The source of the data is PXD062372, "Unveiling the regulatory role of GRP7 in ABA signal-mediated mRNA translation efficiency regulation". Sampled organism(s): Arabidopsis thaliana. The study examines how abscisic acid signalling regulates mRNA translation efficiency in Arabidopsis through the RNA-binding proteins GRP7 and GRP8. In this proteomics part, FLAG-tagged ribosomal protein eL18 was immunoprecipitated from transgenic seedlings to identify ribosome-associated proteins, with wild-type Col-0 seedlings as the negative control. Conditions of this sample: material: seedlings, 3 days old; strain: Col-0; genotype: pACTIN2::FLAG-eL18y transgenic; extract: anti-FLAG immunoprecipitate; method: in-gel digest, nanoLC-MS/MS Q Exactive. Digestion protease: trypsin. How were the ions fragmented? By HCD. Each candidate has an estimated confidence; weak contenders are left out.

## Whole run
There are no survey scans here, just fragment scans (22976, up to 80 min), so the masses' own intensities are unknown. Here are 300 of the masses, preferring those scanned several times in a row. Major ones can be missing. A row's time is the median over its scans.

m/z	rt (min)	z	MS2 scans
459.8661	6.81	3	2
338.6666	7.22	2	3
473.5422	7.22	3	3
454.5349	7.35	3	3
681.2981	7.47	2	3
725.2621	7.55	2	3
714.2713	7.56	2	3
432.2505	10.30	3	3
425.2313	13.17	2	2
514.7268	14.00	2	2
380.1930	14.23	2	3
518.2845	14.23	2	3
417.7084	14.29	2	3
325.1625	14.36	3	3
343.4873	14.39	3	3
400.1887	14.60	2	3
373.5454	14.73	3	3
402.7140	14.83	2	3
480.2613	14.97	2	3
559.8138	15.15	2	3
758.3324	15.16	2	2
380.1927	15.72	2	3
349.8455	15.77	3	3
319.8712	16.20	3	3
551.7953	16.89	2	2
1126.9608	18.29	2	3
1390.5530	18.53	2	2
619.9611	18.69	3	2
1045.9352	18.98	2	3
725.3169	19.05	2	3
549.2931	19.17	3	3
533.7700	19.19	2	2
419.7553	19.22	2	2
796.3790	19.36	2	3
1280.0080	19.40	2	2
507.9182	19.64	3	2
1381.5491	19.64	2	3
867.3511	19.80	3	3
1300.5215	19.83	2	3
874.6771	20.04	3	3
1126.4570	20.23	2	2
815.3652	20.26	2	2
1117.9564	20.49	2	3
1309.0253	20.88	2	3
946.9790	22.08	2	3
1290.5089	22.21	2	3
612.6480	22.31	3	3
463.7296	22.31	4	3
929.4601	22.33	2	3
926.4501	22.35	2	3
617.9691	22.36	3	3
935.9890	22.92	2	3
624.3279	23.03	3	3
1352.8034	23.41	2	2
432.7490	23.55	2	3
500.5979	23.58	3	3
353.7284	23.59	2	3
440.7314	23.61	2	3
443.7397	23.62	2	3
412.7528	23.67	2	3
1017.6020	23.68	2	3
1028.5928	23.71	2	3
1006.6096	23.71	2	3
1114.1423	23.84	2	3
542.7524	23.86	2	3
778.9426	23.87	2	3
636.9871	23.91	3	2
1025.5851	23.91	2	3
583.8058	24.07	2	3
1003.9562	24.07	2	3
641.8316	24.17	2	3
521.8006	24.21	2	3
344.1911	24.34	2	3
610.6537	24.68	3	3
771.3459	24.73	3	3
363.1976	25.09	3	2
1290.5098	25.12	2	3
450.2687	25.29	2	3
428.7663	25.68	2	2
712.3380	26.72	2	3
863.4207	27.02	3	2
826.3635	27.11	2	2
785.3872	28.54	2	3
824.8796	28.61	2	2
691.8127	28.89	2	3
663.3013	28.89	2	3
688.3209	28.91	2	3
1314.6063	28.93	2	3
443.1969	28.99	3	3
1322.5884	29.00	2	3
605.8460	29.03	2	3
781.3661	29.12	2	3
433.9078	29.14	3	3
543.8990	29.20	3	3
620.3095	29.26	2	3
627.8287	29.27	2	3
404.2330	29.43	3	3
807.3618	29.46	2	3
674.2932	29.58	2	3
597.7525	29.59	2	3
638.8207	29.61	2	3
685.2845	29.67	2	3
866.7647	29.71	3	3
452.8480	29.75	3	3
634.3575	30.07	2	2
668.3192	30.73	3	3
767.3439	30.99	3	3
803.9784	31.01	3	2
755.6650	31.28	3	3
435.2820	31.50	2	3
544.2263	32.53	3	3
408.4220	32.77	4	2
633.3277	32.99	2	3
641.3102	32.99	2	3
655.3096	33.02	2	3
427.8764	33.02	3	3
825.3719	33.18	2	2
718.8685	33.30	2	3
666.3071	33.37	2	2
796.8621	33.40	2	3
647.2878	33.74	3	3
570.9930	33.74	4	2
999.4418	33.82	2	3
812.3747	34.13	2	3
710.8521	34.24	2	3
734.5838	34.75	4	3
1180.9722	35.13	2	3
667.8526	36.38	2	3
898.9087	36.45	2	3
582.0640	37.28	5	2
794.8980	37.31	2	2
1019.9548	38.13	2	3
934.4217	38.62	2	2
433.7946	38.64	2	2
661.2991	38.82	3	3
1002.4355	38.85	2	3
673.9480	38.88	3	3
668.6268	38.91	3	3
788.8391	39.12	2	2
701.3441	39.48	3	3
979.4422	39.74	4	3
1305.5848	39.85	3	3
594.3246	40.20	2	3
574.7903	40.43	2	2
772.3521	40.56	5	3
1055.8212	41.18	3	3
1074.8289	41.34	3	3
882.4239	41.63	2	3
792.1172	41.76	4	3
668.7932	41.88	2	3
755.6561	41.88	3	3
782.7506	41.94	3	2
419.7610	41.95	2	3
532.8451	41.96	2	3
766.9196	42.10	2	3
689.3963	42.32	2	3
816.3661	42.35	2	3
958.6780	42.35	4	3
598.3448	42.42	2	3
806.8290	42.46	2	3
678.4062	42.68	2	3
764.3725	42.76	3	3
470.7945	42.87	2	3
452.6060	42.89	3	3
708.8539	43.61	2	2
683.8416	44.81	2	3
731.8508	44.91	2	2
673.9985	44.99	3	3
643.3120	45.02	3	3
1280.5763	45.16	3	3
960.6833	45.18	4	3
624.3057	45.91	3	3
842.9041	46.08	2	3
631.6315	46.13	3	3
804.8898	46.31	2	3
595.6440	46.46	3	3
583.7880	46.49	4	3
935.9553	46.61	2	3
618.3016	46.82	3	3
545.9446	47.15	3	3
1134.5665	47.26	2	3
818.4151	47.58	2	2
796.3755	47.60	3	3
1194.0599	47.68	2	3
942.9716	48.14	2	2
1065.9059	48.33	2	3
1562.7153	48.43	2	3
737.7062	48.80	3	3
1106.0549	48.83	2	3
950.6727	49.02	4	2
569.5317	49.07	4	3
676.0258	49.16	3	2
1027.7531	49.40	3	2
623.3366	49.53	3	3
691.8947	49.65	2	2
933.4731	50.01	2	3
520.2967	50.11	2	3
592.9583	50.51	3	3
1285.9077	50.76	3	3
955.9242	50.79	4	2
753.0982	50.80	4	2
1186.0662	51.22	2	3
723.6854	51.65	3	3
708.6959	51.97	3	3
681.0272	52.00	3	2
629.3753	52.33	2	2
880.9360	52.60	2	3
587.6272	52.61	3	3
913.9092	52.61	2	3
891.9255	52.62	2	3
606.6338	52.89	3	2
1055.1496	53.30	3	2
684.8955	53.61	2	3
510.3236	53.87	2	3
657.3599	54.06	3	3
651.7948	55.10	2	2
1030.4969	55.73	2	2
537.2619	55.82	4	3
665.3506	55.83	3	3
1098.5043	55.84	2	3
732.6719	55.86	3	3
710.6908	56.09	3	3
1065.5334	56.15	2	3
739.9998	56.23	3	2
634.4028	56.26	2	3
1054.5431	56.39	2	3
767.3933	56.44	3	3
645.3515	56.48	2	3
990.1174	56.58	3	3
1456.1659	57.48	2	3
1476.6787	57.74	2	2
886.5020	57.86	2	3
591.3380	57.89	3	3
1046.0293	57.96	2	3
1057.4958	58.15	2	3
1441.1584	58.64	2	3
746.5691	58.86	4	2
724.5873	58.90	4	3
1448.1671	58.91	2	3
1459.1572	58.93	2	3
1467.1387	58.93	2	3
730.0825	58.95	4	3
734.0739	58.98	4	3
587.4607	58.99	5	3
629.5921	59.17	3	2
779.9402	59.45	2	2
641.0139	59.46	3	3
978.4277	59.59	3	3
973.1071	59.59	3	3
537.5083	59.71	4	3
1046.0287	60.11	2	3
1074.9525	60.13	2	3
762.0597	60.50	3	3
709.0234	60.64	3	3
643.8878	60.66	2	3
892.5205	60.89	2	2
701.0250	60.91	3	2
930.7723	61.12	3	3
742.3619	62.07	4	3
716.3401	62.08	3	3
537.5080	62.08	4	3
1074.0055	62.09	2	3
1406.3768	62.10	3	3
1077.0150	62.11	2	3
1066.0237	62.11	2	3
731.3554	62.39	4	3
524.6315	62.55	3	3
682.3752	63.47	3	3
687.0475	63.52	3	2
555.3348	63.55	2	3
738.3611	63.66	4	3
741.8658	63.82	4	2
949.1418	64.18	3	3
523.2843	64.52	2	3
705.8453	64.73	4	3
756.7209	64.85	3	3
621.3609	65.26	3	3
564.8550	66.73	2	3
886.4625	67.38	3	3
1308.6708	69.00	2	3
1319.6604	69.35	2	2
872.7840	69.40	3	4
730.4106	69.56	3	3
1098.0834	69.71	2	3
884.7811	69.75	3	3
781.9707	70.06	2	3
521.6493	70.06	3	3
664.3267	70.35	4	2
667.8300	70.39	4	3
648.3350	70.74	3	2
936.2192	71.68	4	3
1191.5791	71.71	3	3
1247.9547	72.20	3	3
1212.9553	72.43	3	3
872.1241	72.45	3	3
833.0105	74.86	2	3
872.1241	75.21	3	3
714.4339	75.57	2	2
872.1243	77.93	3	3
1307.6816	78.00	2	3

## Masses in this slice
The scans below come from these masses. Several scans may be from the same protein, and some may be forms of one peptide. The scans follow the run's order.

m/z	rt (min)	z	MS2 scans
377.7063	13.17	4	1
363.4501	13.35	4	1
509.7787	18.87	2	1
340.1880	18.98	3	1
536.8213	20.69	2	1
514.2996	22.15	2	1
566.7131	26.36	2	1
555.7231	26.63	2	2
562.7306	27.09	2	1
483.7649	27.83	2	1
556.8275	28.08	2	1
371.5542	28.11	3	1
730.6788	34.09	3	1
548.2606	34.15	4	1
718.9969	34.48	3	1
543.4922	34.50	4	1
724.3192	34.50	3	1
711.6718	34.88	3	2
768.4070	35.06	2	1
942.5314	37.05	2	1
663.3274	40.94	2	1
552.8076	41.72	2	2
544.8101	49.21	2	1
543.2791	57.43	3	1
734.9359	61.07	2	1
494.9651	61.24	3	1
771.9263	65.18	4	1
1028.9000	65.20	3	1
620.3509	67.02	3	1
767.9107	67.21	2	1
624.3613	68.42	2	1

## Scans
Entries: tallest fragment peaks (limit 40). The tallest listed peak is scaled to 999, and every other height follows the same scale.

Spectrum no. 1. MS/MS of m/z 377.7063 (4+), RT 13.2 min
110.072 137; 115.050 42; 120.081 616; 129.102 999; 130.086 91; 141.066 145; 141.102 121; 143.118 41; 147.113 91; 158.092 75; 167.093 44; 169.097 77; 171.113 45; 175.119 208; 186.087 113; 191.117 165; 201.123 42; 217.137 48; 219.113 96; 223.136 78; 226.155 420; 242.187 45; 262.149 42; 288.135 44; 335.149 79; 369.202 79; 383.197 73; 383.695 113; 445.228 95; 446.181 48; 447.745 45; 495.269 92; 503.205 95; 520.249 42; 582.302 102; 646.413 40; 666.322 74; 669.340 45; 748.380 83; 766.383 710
Fragment ions:
147.11	y1 +K
495.27	y4 +GPH(cam)
582.30	y5 +S
669.34	y6 +S
766.38	y7 +P
383.70	y7++
447.75	y8++ +K
171.11	b2 +LG
129.10	y1-H2O
130.09	y1-NH3
748.38	y7-H2O
143.12	a2
186.09	int. GGA
110.07	imm. H
120.08	imm. F
Shortlist: {"LGGAFAPKPSSGPH(cam)K": 0.65}
Source protein: Small ribosomal subunit protein eS4z (RPS4A, Q93VH9) (or a close relative), if the peptide is right

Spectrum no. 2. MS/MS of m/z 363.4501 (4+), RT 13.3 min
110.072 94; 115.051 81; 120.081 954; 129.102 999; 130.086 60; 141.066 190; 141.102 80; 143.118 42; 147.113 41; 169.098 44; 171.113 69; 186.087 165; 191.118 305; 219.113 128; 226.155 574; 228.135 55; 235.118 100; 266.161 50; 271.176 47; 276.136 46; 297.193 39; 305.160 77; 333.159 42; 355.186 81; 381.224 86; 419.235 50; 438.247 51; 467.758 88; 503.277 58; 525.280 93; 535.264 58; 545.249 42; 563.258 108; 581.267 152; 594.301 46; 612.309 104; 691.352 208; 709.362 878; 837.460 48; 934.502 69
Fragment ions:
147.11	y1 +K
381.22	y3 +PH
191.12	y3++
438.25	y4 +G
525.28	y5 +S
612.31	y6 +S
709.36	y7 +P
355.19	y7++
837.46	y8 +K
419.24	y8++
934.50	y9 +P
467.76	y9++
503.28	y10++ +A
171.11	b2 +LG
228.14	b3 +G
129.10	y1-H2O
130.09	y1-NH3
266.16	y2-H2O
594.30	y6-H2O
691.35	y7-H2O
143.12	a2
115.05	int. GG
141.10	int. AP-CO
169.10	int. AP
186.09	int. GGA
219.11	int. AF
226.16	int. PK
235.12	int. PH
276.14	int. GAF
297.19	int. APK
563.26	int. PSSGPH
110.07	imm. H
120.08	imm. F
Shortlist: {"LGGAFAPKPSSGPHK": 0.99}
Source protein: Small ribosomal subunit protein eS4z (RPS4A, Q93VH9) (or a close relative)

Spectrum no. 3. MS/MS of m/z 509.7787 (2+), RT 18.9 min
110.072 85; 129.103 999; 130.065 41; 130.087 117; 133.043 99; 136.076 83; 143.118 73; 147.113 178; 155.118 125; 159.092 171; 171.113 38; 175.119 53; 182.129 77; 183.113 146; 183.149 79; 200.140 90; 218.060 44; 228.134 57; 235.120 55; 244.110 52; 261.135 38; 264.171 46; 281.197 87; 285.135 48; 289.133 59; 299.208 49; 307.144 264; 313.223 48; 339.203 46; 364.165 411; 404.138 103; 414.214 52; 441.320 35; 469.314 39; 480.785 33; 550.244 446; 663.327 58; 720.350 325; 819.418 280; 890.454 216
Fragment ions:
147.11	y1 +K
307.14	y2 +C(cam)
364.17	y3 +G
550.24	y4 +W
663.33	y5 +I
720.35	y6 +G
819.42	y7 +V
890.45	y8 +A
200.14	b2 +KA
299.21	b3 +V
469.31	b5 +GI
129.10	y1-H2O
130.09	y1-NH3
289.13	y2-H2O
182.13	b2-H2O
183.11	b2-NH3
281.20	b3-H2O
339.20	b4-NH3
441.32	a5
143.12	int. AV-CO
171.11	int. AV
218.06	int. GC(cam)
228.13	int. AVG
244.11	int. WG
404.14	int. WGC(cam)
414.21	int. GIWG
133.04	imm. C(cam)
159.09	imm. W
Shortlist: {"KAVGIWGC(cam)K": 0.99}
Source protein: Large ribosomal subunit protein eL43y (RPL37AC, Q8RXU5)

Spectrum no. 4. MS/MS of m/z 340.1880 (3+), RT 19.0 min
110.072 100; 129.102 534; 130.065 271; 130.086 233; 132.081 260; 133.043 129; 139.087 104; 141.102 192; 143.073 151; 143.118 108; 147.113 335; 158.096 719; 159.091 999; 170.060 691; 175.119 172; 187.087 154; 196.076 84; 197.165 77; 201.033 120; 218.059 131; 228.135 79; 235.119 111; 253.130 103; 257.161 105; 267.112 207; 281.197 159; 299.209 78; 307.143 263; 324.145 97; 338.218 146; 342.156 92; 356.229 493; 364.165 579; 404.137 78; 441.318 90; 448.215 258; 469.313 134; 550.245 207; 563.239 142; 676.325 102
Same neutral mass as scan 3, in a different charge state and at about the same time. Shared peaks include that scan's b3, b5, y1, y2, y3 and y4.
Fragment ions:
147.11	y1 +K
307.14	y2 +C(cam)
364.17	y3 +G
550.25	y4 +W
299.21	b3 +KAV
356.23	b4 +G
469.31	b5 +I
129.10	y1-H2O
130.09	y1-NH3
267.11	y4-NH3++
281.20	b3-H2O
141.10	b3-H2O++
338.22	b4-H2O
441.32	a5
218.06	int. GC(cam)
228.14	int. AVG
404.14	int. WGC(cam)
133.04	imm. C(cam)
159.09	imm. W
Shortlist: {"KAVGIWGC(cam)K": 0.99}
Source protein: Large ribosomal subunit protein eL43y (RPL37AC, Q8RXU5)

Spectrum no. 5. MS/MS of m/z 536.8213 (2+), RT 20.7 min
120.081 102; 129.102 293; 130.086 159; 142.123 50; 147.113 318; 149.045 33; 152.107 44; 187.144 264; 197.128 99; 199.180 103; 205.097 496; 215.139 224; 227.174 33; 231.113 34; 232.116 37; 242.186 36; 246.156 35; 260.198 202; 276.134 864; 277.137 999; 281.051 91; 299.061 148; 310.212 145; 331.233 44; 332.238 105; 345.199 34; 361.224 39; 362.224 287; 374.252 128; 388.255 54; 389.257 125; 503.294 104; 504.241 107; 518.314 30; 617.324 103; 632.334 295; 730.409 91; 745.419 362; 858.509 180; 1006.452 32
Fragment ions:
147.11	y1 +K
374.25	y3 +AR
503.29	y4 +E
632.33	y5 +E
745.42	y6 +I
858.51	y7 +I
215.14	b2 +LT
129.10	y1-H2O
130.09	y1-NH3
197.13	b2-H2O
310.21	b3-H2O
187.14	a2
Shortlist: {"LTIIEEARK": 0.99}
Source protein: Small ribosomal subunit protein eS4z (RPS4A, Q93VH9) (or a close relative)

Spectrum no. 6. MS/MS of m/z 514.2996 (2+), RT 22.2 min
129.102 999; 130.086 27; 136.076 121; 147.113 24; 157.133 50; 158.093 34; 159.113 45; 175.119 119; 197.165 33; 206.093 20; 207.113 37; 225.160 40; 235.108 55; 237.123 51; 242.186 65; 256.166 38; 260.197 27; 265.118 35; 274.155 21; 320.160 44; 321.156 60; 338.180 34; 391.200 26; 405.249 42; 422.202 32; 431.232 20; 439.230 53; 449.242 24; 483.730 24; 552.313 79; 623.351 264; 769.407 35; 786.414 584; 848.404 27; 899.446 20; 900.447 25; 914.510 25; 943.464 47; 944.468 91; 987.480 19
Fragment ions:
175.12	y1 +R
338.18	y2 +Y
439.23	y3 +T
552.31	y4 +L
623.35	y5 +A
786.41	y6 +Y
914.51	y7 +K
242.19	b2 +LK
405.25	b3 +Y
158.09	y1-NH3
321.16	y2-NH3
422.20	y3-NH3
449.24	y7-NH3++
225.16	b2-NH3
207.11	int. YA-CO
235.11	int. YA
237.12	int. TY-CO
265.12	int. TY
136.08	imm. Y
Shortlist: {"LKYALTYR": 0.99}
Source protein: Small ribosomal subunit protein eS4z (RPS4A, Q93VH9) (or a close relative)

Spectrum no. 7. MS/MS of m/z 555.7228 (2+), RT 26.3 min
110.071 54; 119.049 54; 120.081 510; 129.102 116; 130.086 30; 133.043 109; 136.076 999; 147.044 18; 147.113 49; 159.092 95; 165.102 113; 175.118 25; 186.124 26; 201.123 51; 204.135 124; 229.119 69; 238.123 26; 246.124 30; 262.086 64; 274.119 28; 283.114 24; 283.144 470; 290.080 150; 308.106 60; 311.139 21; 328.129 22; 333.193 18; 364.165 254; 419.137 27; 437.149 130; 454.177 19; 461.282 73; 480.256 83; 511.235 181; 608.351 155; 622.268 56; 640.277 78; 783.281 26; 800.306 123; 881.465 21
Fragment ions:
147.11	y1 +K
204.14	y2 +G
364.17	y3 +C(cam)
511.24	y4 +F
640.28	y5 +E
800.31	y6 +C(cam)
311.14	b2 +YF
129.10	y1-H2O
130.09	y1-NH3
186.12	y2-H2O
622.27	y5-H2O
783.28	y6-NH3
283.14	a2
262.09	int. C(cam)E-CO
290.08	int. C(cam)E
308.11	int. FC(cam)
419.14	int. FC(cam)E-H2O
437.15	int. FC(cam)E
120.08	imm. F
133.04	imm. C(cam)
136.08	imm. Y
Shortlist: {"YFC(cam)EFC(cam)GK": 0.99}
Source protein: Large ribosomal subunit protein eL43y (RPL37AC, Q8RXU5) (or a close relative)

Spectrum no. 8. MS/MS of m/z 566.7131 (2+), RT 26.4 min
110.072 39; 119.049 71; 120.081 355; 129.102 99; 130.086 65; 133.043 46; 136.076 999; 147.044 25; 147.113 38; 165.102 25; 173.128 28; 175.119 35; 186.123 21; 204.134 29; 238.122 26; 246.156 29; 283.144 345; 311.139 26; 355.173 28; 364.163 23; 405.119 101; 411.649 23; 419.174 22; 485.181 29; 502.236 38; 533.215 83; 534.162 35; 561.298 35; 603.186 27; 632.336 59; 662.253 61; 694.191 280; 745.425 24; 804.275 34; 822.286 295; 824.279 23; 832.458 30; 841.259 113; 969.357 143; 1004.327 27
Compared with scan 7, this peptide measures about 21.98 Da heavier. Recurring here: that scan's b2, y1, y2 and y3. Shifted by that mass: that scan's y5 to 662.25, y6 to 822.29.
Fragment ions:
147.11	y1 +K
204.13	y2 +G
364.16	y3 +C(cam)
662.25	y5 +E(na)F
822.29	y6 +C(cam)
411.65	y6++
969.36	y7 +F
485.18	y7++
311.14	b2 +YF
129.10	y1-H2O
130.09	y1-NH3
186.12	y2-H2O
804.28	y6-H2O
283.14	a2
120.08	imm. F
133.04	imm. C(cam)
136.08	imm. Y
Shortlist: {"YFC(cam)EFC(cam)GK with a sodium ion in place of a proton (+21.982 Da) (unlocalised)": 0.90}
Source protein: Large ribosomal subunit protein eL43y (RPL37AC, Q8RXU5) (or a close relative)

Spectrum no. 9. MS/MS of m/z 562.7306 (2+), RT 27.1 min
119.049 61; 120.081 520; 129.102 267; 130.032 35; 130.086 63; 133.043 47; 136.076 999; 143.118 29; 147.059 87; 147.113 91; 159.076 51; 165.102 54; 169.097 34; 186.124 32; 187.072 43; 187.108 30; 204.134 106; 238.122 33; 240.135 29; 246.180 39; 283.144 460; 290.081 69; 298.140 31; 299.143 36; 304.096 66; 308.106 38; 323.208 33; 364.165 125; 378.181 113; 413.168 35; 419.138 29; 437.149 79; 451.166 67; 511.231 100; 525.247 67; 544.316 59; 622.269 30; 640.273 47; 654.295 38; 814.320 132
Relative to scan 7, the neutral mass is about 14.02 Da heavier. The peaks in common include scan 7's y1, y2, y3 and y4. Shifted by that mass: scan 7's y5 to 654.30, y6 to 814.32.
Fragment ions:
147.11	y1 +K
204.13	y2 +G
364.17	y3 +C(cam)
511.23	y4 +F
654.30	y5 +E(me)
814.32	y6 +C(cam)
129.10	y1-H2O
130.09	y1-NH3
186.12	y2-H2O
187.11	y2-NH3
283.14	a2
304.10	int. C(cam)E(me)
308.11	int. FC(cam)
451.17	int. FC(cam)E(me)
120.08	imm. F
133.04	imm. C(cam)
136.08	imm. Y
Shortlist: {"YFC(cam)E(me)FC(cam)GK": 0.90}
Source protein: Large ribosomal subunit protein eL43y (RPL37AC, Q8RXU5) (or a close relative)

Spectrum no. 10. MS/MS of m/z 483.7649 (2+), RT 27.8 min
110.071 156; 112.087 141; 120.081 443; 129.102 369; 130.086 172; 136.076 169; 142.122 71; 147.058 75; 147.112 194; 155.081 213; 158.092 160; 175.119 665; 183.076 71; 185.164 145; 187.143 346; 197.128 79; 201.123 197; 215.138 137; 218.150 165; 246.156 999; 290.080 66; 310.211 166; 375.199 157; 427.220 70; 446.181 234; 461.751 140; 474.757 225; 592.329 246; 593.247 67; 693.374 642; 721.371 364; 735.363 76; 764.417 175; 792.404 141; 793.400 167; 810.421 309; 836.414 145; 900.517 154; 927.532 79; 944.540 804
Fragment ions:
175.12	y1 +R
246.16	y2 +A
375.20	y3 +E
427.22	y7++
215.14	b2 +LT
592.33	b5 +IIE(na)
721.37	b6 +E
792.40	b7 +A
158.09	y1-NH3
735.36	y6-NH3
836.41	y7-NH3
197.13	b2-H2O
310.21	b3-H2O
187.14	a2
693.37	a6
764.42	a7
474.76	precursor-H2O++
112.09	imm. R-NH3
Shortlist: {"LTIIEEAR plus a sodium ion in place of a proton (+21.982 Da), site not determined": 0.90}
Source protein: Small ribosomal subunit protein eS4z (RPS4A, Q93VH9) (or a close relative)

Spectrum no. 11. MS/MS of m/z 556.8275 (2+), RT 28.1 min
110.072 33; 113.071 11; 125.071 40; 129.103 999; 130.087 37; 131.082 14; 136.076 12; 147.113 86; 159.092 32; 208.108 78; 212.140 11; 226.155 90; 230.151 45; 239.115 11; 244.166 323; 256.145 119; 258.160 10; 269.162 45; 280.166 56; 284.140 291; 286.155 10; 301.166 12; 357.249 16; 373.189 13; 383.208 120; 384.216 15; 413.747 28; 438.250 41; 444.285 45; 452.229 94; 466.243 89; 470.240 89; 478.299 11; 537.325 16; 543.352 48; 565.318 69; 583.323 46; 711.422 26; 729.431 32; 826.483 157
Fragment ions:
147.11	y1 +K
244.17	y2 +P
357.25	y3 +L
444.29	y4 +S
543.35	y5 +V
729.43	y6 +W
826.48	y7 +P
413.75	y7++
129.10	y1-H2O
130.09	y1-NH3
226.16	y2-H2O
711.42	y6-H2O
269.16	b3-H2O
131.08	a2
373.19	int. WVS
383.21	int. PWV
470.24	int. PWVS
583.32	int. PWVSL
159.09	imm. W
Shortlist: {"GTKPWVSLPK": 0.99}
Source protein: Small ribosomal subunit protein eS4z (RPS4A, Q93VH9) (or a close relative)

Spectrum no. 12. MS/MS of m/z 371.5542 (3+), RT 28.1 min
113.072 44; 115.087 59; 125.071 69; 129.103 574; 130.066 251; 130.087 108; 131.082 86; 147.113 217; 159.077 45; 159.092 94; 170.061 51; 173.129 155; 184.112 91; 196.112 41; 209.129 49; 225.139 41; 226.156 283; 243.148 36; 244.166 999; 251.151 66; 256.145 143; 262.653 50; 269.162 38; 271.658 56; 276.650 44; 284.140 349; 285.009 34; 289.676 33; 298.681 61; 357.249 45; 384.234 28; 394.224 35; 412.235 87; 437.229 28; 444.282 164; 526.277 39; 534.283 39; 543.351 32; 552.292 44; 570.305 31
The same neutral mass as scan 11, in a different charge state and at about the same time. Shared peaks include scan 11's y1, y2, y3, y4 and y5.
Fragment ions:
147.11	y1 +K
244.17	y2 +P
357.25	y3 +L
444.28	y4 +S
543.35	y5 +V
159.08	b2 +GT
570.31	b5 +KPW
129.10	y1-H2O
130.09	y1-NH3
226.16	y2-H2O
269.16	b3-H2O
552.29	b5-H2O
276.65	b5-H2O++
131.08	a2
256.15	int. PW-CO
284.14	int. PW
412.24	int. KPW
159.09	imm. W
Shortlist: {"GTKPWVSLPK": 0.99}
Source protein: Small ribosomal subunit protein eS4z (RPS4A, Q93VH9) (or a close relative)

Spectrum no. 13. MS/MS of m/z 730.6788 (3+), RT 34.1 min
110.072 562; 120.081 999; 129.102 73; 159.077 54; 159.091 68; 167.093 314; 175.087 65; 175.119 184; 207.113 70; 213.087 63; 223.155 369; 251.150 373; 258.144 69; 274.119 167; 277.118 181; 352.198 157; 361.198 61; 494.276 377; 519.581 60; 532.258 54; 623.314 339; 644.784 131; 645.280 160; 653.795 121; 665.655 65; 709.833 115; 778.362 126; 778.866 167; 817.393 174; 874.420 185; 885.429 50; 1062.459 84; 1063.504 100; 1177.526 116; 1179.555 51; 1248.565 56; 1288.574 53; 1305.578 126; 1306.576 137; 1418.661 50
Fragment ions:
175.12	y1 +R
494.28	y4 +FAT
623.31	y5 +E
817.39	y6 +H(cam)
874.42	y7 +G
1177.53	y10 +DST
1305.58	y11 +Q
1418.66	y12 +I
709.83	y12++
778.36	y13++ +H
644.78	y11-NH3++
274.12	b3-H2O
159.08	int. TG
223.16	int. IH-CO
251.15	int. IH
277.12	int. FE
352.20	int. TIH
110.07	imm. H
120.08	imm. F
778.87	y13++ isotope
1306.58	y11 isotope
Shortlist: {"GSFETIHIQDSTGH(cam)EFATR": 0.85}
Source protein: Small ribosomal subunit protein eS4z (RPS4A, Q93VH9) (or a close relative)

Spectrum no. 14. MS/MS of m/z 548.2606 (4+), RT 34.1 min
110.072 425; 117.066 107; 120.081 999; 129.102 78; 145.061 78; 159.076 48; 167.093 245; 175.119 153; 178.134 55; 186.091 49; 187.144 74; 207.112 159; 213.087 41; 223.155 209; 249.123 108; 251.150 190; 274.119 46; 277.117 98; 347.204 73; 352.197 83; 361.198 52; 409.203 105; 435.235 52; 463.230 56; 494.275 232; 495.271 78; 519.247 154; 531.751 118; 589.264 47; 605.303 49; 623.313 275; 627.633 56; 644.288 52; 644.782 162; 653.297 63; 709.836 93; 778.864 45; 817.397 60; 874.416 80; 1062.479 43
Same neutral mass as scan 13, in a different charge state and at about the same time. Recurring here: scan 13's y1, y4, y5, y6, y7 and y12++.
Fragment ions:
175.12	y1 +R
347.20	y3 +AT
494.28	y4 +F
623.31	y5 +E
817.40	y6 +H(cam)
409.20	y6++
874.42	y7 +G
531.75	y9++ +ST
589.26	y10++ +D
653.30	y11++ +Q
709.84	y12++ +I
519.25	y13+++ +H
145.06	b2 +GS
605.30	y5-H2O
644.29	y11-H2O++
644.78	y11-NH3++
274.12	b3-H2O
117.07	a2
159.08	int. TG
223.16	int. IH-CO
249.12	int. FE-CO
251.15	int. IH
277.12	int. FE
352.20	int. TIH
110.07	imm. H
120.08	imm. F
Shortlist: {"GSFETIHIQDSTGH(cam)EFATR": 0.90}
Source protein: Small ribosomal subunit protein eS4z (RPS4A, Q93VH9) (or a close relative)

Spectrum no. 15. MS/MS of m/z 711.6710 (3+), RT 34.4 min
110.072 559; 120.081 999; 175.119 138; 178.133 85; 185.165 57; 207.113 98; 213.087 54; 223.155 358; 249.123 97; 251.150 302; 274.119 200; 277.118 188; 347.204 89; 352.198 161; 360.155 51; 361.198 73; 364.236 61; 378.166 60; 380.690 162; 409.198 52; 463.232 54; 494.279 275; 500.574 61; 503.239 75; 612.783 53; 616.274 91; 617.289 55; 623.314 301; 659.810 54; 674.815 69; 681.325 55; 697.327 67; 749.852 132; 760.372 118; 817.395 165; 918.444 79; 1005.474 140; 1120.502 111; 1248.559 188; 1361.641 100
Against scan 14, the neutral mass is about 57.02 Da lighter. Shared peaks include scan 14's y1, y3 and y5. Moved by the same mass, divided by the ion's charge: that scan's y6 to 760.37, y6++ to 380.69, y7 to 817.40, y9++ to 503.24, y12++ to 681.33.
Fragment ions:
175.12	y1 +R
347.20	y3 +AT
623.31	y5 +EF
760.37	y6 +H
380.69	y6++
817.40	y7 +G
409.20	y7++
918.44	y8 +T
1005.47	y9 +S
503.24	y9++
1120.50	y10 +D
1248.56	y11 +Q
1361.64	y12 +I
681.33	y12++
749.85	y13++ +H
616.27	y11-NH3++
274.12	b3-H2O
617.29	b6-H2O
223.16	int. IH-CO
249.12	int. FE-CO
251.15	int. IH
277.12	int. FE
352.20	int. TIH
360.16	int. FET-H2O
364.24	int. IHI
378.17	int. FET
110.07	imm. H
120.08	imm. F
Shortlist: {"GSFETIHIQDSTGHEFATR": 0.99}
Source protein: Small ribosomal subunit protein eS4z (RPS4A, Q93VH9) (or a close relative)

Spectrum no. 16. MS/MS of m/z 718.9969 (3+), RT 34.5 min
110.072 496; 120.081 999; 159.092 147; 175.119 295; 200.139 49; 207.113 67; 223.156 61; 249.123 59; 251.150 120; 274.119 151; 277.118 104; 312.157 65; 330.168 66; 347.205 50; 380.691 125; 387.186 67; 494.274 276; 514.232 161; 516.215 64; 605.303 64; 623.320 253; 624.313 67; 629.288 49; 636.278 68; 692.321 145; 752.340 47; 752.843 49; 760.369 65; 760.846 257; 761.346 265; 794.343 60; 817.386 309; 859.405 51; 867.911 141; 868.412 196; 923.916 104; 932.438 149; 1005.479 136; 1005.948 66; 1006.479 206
Relative to scan 15, this peptide measures about 21.98 Da heavier. Shared peaks include that scan's y1, y3, y5, y6, y6++, y7 and y9. Moved by the same mass, divided by the ion's charge: that scan's y12++ to 692.32, y13++ to 760.85.
Fragment ions:
175.12	y1 +R
347.21	y3 +AT
494.27	y4 +F
623.32	y5 +E
312.16	y5++
760.37	y6 +H
380.69	y6++
817.39	y7 +G
1005.48	y9 +ST
692.32	y12++ +IQD(na)
760.85	y13++ +H
867.91	y15++ +TI
932.44	y16++ +E
605.30	y5-H2O
752.34	y13-NH3++
859.41	y15-NH3++
923.92	y16-NH3++
274.12	b3-H2O
223.16	int. IH-CO
249.12	int. FE-CO
251.15	int. IH
277.12	int. FE
516.22	int. HIQD(na)
110.07	imm. H
120.08	imm. F
752.84	y13-NH3++ isotope
761.35	y13++ isotope
868.41	y15++ isotope
Shortlist: {"GSFETIHIQDSTGHEFATR with a sodium ion in place of a proton (+21.982 Da) (unlocalised)": 0.90}
Source protein: Small ribosomal subunit protein eS4z (RPS4A, Q93VH9) (or a close relative)

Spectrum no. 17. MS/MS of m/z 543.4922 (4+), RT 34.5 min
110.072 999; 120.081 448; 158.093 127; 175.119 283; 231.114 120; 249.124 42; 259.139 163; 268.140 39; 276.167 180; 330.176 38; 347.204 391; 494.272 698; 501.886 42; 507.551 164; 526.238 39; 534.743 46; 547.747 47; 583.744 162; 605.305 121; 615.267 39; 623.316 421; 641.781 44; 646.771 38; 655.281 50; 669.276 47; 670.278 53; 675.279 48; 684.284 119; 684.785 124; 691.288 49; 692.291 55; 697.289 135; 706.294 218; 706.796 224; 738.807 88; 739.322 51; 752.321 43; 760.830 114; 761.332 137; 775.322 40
Fragment ions:
175.12	y1 +R
276.17	y2 +T
347.20	y3 +A
494.27	y4 +F
623.32	y5 +E
583.74	b10++
706.29	b13++ +STG
158.09	y1-NH3
259.14	y2-NH3
330.18	y3-NH3
605.31	y5-H2O
669.28	b12-NH3++
697.29	b13-H2O++
110.07	imm. H
120.08	imm. F
706.80	b13++ isotope
Shortlist: {"GSFETIHIQDSTGHEFATR + a calcium ion in place of two protons (+37.947 Da) (site open)": 0.40}
Source protein: Small ribosomal subunit protein eS4z (RPS4A, Q93VH9) (or a close relative), if the peptide is right

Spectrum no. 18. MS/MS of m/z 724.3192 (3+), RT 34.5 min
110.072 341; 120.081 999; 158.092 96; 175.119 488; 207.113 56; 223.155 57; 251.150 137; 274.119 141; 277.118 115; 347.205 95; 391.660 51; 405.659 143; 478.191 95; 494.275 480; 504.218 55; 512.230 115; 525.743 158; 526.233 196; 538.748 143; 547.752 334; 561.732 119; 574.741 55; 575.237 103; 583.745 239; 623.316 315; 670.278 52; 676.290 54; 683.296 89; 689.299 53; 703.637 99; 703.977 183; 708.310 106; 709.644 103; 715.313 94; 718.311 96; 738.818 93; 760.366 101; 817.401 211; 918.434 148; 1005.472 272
Compared with scan 14, this peptide measures about 19.08 Da lighter. Shared peaks include that scan's y1, y3, y4 and y5.
Fragment ions:
175.12	y1 +R
347.21	y3 +AT
494.28	y4 +F
623.32	y5 +E
760.37	y6 +H
817.40	y7 +G
918.43	y8 +T
1005.47	y9 +S
405.66	b7++
526.23	b9++ +IQ
583.75	b10++ +D
158.09	y1-NH3
274.12	b3-H2O
574.74	b10-H2O++
575.24	b10-NH3++
718.31	precursor-H2O+++
223.16	int. IH-CO
251.15	int. IH
277.12	int. EF
110.07	imm. H
120.08	imm. F
Shortlist: {"GSFETIHIQDSTGHEFATR plus a calcium ion in place of two protons (+37.947 Da), site not determined": 0.90}
Source protein: Small ribosomal subunit protein eS4z (RPS4A, Q93VH9) (or a close relative)

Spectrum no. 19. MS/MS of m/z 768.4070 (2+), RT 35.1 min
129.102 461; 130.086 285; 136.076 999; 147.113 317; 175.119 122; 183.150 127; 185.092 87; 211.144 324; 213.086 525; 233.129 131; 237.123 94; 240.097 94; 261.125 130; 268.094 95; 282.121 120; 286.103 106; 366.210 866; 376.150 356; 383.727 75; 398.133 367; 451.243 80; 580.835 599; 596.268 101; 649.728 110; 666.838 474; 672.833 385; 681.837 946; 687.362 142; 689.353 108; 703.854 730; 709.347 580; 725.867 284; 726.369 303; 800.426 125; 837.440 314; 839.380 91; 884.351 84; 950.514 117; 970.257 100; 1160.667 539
Fragment ions:
147.11	y1 +K
709.35	y6
837.44	y7 +K
950.51	y8 +I
1160.67	y10 +PL
580.84	y10++
261.13	b2 +YP
376.15	b3 +D
129.10	y1-H2O
130.09	y1-NH3
233.13	a2
136.08	imm. Y
Shortlist: {"YPDPLIKPNDTIK + a sodium ion in place of a proton (+21.982 Da) (site open)": 0.90}
Source protein: Small ribosomal subunit protein eS4z (RPS4A, Q93VH9) (or a close relative)

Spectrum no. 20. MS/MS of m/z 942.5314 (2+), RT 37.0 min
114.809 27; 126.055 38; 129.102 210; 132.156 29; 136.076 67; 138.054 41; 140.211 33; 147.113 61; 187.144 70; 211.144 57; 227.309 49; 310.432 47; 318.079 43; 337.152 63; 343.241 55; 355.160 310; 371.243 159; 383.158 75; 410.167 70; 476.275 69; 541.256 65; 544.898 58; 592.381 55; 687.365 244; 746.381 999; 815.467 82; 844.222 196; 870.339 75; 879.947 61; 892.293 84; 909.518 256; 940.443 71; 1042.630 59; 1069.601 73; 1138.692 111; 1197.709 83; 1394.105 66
Fragment ions:
147.11	y1 +K
476.28	y4 +DTI
687.37	y6 +PN
815.47	y7 +K
1138.69	y10 +PLI
371.24	b3 +TIR
746.38	b6 +YPD
1069.60	b9 +PLI
1197.71	b10 +K
129.10	y1-H2O
187.14	a2
211.14	int. PL
136.08	imm. Y
Shortlist: {"TIRYPDPLIKPNDTIK": 0.90}
Source protein: Small ribosomal subunit protein eS4z (RPS4A, Q93VH9) (or a close relative)

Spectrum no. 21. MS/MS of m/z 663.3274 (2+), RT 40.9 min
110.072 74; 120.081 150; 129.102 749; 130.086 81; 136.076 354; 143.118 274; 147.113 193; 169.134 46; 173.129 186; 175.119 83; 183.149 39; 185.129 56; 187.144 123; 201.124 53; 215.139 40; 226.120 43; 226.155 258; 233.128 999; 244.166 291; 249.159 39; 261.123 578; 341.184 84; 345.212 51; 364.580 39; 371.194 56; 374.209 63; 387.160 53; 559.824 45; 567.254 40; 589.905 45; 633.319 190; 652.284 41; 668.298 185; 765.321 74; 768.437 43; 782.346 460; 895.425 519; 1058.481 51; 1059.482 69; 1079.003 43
Fragment ions:
175.12	y1 +R
567.25	y4 +YD(cam)G
668.30	y5 +T
782.35	y6 +N
895.43	y7 +L
1058.48	y8 +Y
387.16	y3-NH3
765.32	y6-NH3
143.12	a2
374.21	int. IPY
136.08	imm. Y
Shortlist: {"GIPYLNTYD(cam)GR": 0.70}
Source protein: Small ribosomal subunit protein eS4z (RPS4A, Q93VH9) (or a close relative), if the peptide is right

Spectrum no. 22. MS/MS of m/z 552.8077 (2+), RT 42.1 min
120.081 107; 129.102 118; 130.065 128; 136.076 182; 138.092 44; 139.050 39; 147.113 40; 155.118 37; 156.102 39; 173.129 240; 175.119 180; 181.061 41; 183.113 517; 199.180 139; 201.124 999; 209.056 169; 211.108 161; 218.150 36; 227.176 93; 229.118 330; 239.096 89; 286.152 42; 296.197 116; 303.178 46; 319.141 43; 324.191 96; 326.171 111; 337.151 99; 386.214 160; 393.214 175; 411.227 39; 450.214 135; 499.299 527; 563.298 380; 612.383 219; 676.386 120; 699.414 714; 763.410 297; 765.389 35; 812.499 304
Fragment ions:
175.12	y1 +R
303.18	y2 +Q
450.21	y3 +M(ox)
563.30	y4 +L
676.39	y5 +I
763.41	y6 +S
229.12	b2 +EV
286.15	y2-NH3
386.21	y3-CH4SO
499.30	y4-CH4SO
612.38	y5-CH4SO
699.41	y6-CH4SO
812.50	y7-CH4SO
211.11	b2-H2O
324.19	b3-H2O
411.23	b4-H2O
201.12	a2
Shortlist: {"EVISILM(ox)QR": 0.99}
Source protein: Small ribosomal subunit protein eS4z (RPS4A, Q93VH9) (or a close relative)

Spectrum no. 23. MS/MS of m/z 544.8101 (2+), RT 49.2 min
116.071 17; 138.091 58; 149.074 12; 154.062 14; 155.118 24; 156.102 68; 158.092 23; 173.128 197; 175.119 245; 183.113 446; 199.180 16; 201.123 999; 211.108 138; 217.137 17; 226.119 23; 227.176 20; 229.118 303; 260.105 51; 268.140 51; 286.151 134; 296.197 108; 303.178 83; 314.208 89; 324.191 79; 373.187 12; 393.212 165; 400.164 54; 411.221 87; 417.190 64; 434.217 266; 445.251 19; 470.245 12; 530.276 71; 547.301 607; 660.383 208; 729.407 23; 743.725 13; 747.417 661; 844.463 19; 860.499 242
Relative to scan 22, this peptide measures about 16.00 Da lighter. Recurring here: that scan's b2, y1 and y2. Shifted by that mass: scan 22's y3 to 434.22, y4 to 547.30, y5 to 660.38, y6 to 747.42.
Fragment ions:
175.12	y1 +R
303.18	y2 +Q
434.22	y3 +M
547.30	y4 +L
660.38	y5 +I
747.42	y6 +S
860.50	y7 +I
229.12	b2 +EV
158.09	y1-NH3
286.15	y2-NH3
417.19	y3-NH3
530.28	y4-NH3
729.41	y6-H2O
211.11	b2-H2O
324.19	b3-H2O
411.22	b4-H2O
201.12	a2
314.21	a3
199.18	int. IL-CO
227.18	int. IL
260.11	int. MQ
373.19	int. LMQ
Shortlist: {"EVISILMQR": 0.99}
Source protein: Small ribosomal subunit protein eS4z (RPS4A, Q93VH9) (or a close relative)

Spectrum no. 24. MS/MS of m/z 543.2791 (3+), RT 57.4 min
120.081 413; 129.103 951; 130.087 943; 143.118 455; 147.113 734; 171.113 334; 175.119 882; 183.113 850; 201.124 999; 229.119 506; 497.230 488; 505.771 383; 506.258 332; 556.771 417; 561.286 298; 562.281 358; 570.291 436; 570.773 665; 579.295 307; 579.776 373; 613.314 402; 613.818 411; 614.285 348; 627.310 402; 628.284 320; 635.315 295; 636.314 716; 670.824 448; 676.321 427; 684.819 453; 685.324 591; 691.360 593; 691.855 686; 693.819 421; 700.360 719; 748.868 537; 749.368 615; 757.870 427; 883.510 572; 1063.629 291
Fragment ions:
147.11	y1 +K
579.30	y9++
700.36	y11++ +LE
757.87	y12++ +D
229.12	b2 +LD
497.23	b8++
684.82	b11++ +VEF
129.10	y1-H2O
130.09	y1-NH3
570.29	y9-H2O++
691.36	y11-H2O++
748.87	y12-H2O++
201.12	a2
120.08	imm. F
685.32	b11++ isotope
749.37	y12-H2O++ isotope
Shortlist: {"LDLEENKIVEFIK with a calcium ion in place of two protons (+37.947 Da); the site is not settled": 0.90}
Source protein: Small ribosomal subunit protein eS4z (RPS4A, Q93VH9) (or a close relative)

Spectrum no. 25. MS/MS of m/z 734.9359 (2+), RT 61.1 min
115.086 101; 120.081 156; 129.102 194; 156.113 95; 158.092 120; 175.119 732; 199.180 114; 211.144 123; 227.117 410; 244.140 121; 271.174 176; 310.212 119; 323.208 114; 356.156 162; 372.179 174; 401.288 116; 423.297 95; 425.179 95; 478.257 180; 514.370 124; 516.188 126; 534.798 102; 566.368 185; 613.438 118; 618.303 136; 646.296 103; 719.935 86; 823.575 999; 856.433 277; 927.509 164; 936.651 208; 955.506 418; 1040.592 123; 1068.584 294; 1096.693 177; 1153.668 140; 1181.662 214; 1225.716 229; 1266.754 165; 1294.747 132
Fragment ions:
175.12	y1 +R
401.29	y3 +II
514.37	y4 +L
613.44	y5 +V
823.58	y7 +PL
936.65	y8 +L
1096.69	y9 +C(cam)
1225.72	y10 +E
244.14	b2 +SR
646.30	b5 +EC(cam)L
372.18	b6++ +P
856.43	b7 +L
955.51	b8 +V
478.26	b8++
1068.58	b9 +L
534.80	b9++
1181.66	b10 +I
1294.75	b11 +I
158.09	y1-NH3
271.17	y2-NH3
227.12	b2-NH3
356.16	b3-NH3
516.19	b4-NH3
618.30	a5
927.51	a8
1040.59	a9
1153.67	a10
1266.75	a11
211.14	int. LP
310.21	int. PLV
423.30	int. LPLV
Shortlist: {"SREC(cam)LPLVLIIR": 0.99}
Source protein: Small ribosomal subunit protein eS4z (RPS4A, Q93VH9) (or a close relative)

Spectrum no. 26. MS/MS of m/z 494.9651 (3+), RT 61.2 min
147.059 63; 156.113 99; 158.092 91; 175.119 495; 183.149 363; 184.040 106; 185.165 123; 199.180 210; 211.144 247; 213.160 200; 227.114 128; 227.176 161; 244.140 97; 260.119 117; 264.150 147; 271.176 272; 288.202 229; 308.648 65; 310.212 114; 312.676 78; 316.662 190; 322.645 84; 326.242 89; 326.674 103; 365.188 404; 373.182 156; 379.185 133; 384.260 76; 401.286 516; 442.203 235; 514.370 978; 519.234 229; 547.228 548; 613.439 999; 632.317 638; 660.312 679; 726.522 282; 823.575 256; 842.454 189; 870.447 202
Compared with scan 25, this peptide measures about 14.02 Da heavier. Recurring here: that scan's b2, y1, y3, y4, y5 and y7. Shifted by that mass, divided by the ion's charge: that scan's b5 to 660.31, b6++ to 379.19, b7 to 870.45.
Fragment ions:
175.12	y1 +R
288.20	y2 +I
401.29	y3 +I
514.37	y4 +L
613.44	y5 +V
726.52	y6 +L
823.58	y7 +P
244.14	b2 +SR
373.18	b3 +E
547.23	b4 +C(pam)
660.31	b5 +L
379.19	b6++ +P
870.45	b7 +L
158.09	y1-NH3
271.18	y2-NH3
384.26	y3-NH3
227.11	b2-NH3
519.23	a4
632.32	a5
842.45	a7
183.15	int. LP-CO
185.17	int. LV-CO
199.18	int. LI-CO
211.14	int. LP
213.16	int. LV
227.18	int. LI
310.21	int. PLV
326.24	int. LVL
Shortlist: {"SREC(pam)LPLVLIIR": 0.90}
Source protein: Small ribosomal subunit protein eS4z (RPS4A, Q93VH9) (or a close relative)

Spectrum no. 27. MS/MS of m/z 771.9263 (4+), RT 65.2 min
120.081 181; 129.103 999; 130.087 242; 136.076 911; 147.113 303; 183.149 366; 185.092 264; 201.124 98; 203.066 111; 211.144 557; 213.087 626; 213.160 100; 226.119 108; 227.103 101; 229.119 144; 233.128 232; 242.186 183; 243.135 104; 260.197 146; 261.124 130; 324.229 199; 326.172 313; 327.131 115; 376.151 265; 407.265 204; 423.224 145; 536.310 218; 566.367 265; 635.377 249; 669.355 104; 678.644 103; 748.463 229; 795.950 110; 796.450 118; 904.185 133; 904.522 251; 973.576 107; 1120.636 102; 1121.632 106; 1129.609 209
Compared with scan 19, the neutral mass is about 1548.88 Da heavier. The peaks in common include that scan's b2, b3 and y1.
Fragment ions:
147.11	y1 +K
260.20	y2 +I
407.27	y3 +F
536.31	y4 +E
635.38	y5 +V
748.46	y6 +I
1129.61	y19++
261.12	b2 +YP
376.15	b3 +D
129.10	y1-H2O
130.09	y1-NH3
242.19	y2-H2O
973.58	y8-NH3
795.95	b14-H2O++
233.13	a2
183.15	int. PL-CO
185.09	int. PD-CO
201.12	int. LD-CO
211.14	int. PL
213.09	int. PD
213.16	int. IV
229.12	int. LD
243.14	int. LE
324.23	int. PLI
326.17	int. DPL
327.13	int. PND
423.22	int. PDPL
669.36	int. PNDTIK
120.08	imm. F
136.08	imm. Y
796.45	b14-H2O++ isotope
Shortlist: {"YPDPLIKPNDTIKLDLEENKIVEFIK": 0.90}
Source protein: Small ribosomal subunit protein eS4z (RPS4A, Q93VH9) (or a close relative)

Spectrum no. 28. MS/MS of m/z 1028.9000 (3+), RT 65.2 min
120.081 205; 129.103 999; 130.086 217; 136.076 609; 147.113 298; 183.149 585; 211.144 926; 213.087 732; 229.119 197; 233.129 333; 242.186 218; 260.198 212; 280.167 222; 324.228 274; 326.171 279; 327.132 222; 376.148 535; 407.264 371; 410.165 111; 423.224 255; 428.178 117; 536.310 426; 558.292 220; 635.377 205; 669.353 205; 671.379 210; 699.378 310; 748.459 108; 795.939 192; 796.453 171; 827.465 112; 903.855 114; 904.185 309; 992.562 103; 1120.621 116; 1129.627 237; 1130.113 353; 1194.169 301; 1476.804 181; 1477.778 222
The same neutral mass as scan 27, in a different charge state and at about the same time. The peaks in common include that scan's b3, y1, y2, y3, y4, y5, y6 and y19++.
Fragment ions:
147.11	y1 +K
260.20	y2 +I
407.26	y3 +F
536.31	y4 +E
635.38	y5 +V
748.46	y6 +I
1476.80	y12
1129.63	y19++
903.86	y23+++
376.15	b3 +YPD
699.38	b6 +PLI
827.47	b7 +K
129.10	y1-H2O
130.09	y1-NH3
242.19	y2-H2O
1120.62	y19-H2O++
795.94	b14-H2O++
796.45	b14-NH3++
233.13	a2
671.38	a6
183.15	int. PL-CO
211.14	int. PL
213.09	int. PD
229.12	int. LD
324.23	int. PLI
326.17	int. DPL
327.13	int. PND
423.22	int. PDPL
428.18	int. PNDT
669.35	int. PNDTIK
120.08	imm. F
136.08	imm. Y
904.19	y23+++ isotope
Shortlist: {"YPDPLIKPNDTIKLDLEENKIVEFIK": 0.90}
Source protein: Small ribosomal subunit protein eS4z (RPS4A, Q93VH9) (or a close relative)

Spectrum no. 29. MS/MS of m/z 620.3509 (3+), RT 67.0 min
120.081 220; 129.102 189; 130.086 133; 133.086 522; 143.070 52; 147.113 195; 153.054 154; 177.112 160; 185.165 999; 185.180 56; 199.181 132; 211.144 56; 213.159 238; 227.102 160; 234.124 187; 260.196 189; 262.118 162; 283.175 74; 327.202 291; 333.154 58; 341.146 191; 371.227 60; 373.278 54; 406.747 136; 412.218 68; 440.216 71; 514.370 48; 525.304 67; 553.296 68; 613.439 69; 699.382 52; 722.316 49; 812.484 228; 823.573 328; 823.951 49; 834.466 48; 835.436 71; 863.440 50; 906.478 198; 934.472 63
Fragment ions: -
Shortlist: not identified

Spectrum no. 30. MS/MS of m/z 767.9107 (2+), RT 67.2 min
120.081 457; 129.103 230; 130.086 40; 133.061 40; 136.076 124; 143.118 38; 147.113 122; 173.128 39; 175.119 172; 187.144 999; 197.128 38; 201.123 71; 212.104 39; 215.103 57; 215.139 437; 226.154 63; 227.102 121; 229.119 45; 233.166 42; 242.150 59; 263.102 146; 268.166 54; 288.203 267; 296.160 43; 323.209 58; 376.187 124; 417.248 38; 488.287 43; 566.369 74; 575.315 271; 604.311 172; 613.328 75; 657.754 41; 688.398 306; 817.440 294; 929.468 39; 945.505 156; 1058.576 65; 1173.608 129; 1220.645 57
Fragment ions:
175.12	y1 +R
288.20	y2 +I
417.25	y3 +E
488.29	y4 +A
575.32	y5 +S
688.40	y6 +I
817.44	y7 +E
945.51	y8 +Q
1058.58	y9 +L
1173.61	y10 +D
215.14	b2 +TL
197.13	b2-H2O
187.14	a2
173.13	int. IS-CO
201.12	int. IS
229.12	int. DL
242.15	int. LQ
263.10	int. FD
376.19	int. LFD
120.08	imm. F
Shortlist: {"TLFDLQEISAEIR": 0.99}
Source protein: 4-hydroxy-3-methylbut-2-en-1-yl diphosphate synthase (ferredoxin), chloroplastic (ISPG, F4K0E8)

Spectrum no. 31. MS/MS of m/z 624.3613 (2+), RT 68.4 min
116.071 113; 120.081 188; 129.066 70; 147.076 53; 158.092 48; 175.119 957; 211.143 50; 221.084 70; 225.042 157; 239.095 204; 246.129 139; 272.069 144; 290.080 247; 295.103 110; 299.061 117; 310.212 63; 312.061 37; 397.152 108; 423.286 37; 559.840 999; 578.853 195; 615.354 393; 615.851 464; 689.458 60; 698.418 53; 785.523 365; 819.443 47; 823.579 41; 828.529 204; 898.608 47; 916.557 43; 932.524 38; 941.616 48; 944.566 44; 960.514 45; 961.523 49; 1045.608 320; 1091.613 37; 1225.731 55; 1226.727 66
Fragment ions: -
Shortlist: no confident match

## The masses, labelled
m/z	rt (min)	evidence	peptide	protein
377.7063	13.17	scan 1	LGGAFAPKPSSGPH(cam)K (uncertain)	RPS4A (or a close relative), if the peptide is right
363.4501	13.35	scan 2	LGGAFAPKPSSGPHK	RPS4A (or a close relative)
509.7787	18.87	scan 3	KAVGIWGC(cam)K	RPL37AC
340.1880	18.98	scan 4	KAVGIWGC(cam)K	RPL37AC
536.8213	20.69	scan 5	LTIIEEARK	RPS4A (or a close relative)
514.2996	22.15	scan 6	LKYALTYR	RPS4A (or a close relative)
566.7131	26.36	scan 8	YFC(cam)EFC(cam)GK + a sodium ion in place of a proton (+21.982 Da) (site open)	RPL37AC (or a close relative)
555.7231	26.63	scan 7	YFC(cam)EFC(cam)GK	RPL37AC (or a close relative)
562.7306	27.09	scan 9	YFC(cam)E(me)FC(cam)GK	RPL37AC (or a close relative)
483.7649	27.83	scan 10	LTIIEEAR with a sodium ion in place of a proton (+21.982 Da); the site is not settled	RPS4A (or a close relative)
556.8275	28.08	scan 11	GTKPWVSLPK	RPS4A (or a close relative)
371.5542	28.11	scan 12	GTKPWVSLPK	RPS4A (or a close relative)
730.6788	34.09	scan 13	GSFETIHIQDSTGH(cam)EFATR	RPS4A (or a close relative)
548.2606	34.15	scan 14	GSFETIHIQDSTGH(cam)EFATR	RPS4A (or a close relative)
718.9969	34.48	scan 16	GSFETIHIQDSTGHEFATR + a sodium ion in place of a proton (+21.982 Da) (site open)	RPS4A (or a close relative)
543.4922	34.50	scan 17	GSFETIHIQDSTGHEFATR + a calcium ion in place of two protons (+37.947 Da) (site open) (only a guess)	RPS4A (or a close relative), if the peptide is right
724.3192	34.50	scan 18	GSFETIHIQDSTGHEFATR, carrying a calcium ion in place of two protons (+37.947 Da) at an undetermined site	RPS4A (or a close relative)
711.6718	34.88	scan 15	GSFETIHIQDSTGHEFATR	RPS4A (or a close relative)
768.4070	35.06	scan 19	YPDPLIKPNDTIK with a sodium ion in place of a proton (+21.982 Da) (unlocalised)	RPS4A (or a close relative)
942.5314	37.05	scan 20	TIRYPDPLIKPNDTIK	RPS4A (or a close relative)
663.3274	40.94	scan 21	GIPYLNTYD(cam)GR (uncertain)	RPS4A (or a close relative), if the peptide is right
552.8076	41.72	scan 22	EVISILM(ox)QR	RPS4A (or a close relative)
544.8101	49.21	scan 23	EVISILMQR	RPS4A (or a close relative)
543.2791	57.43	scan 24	LDLEENKIVEFIK + a calcium ion in place of two protons (+37.947 Da) (site open)	RPS4A (or a close relative)
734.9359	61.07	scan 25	SREC(cam)LPLVLIIR	RPS4A (or a close relative)
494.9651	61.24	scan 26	SREC(pam)LPLVLIIR	RPS4A (or a close relative)
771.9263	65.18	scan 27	YPDPLIKPNDTIKLDLEENKIVEFIK	RPS4A (or a close relative)
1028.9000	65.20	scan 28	YPDPLIKPNDTIKLDLEENKIVEFIK	RPS4A (or a close relative)
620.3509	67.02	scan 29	not assigned	-
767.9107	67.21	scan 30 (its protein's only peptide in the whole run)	TLFDLQEISAEIR	ISPG (rests on one peptide)
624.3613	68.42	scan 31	not assigned	-

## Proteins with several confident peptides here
- Scans 2, 5, 6, 10, 11, 12, 13, 14, 15, 16, 18, 19, 20, 22, 23, 24, 25, 26, 27 and 28: 12 peptides of Small ribosomal subunit protein eS4z (RPS4A, Q93VH9). These scans cover residues 23-49, 52-68, 146-174, 203-221, 231-240 and 246-254 of its 261 residues. Each could also come from a close relative. Scans 1, 17 and 21 may belong here too.
- Scans 3, 4, 7, 8 and 9: 2 peptides of Large ribosomal subunit protein eL43y (RPL37AC, Q8RXU5). These scans cover residues 37-44 and 50-58 of its 92 residues. 1 of the peptides could also come from a close relative.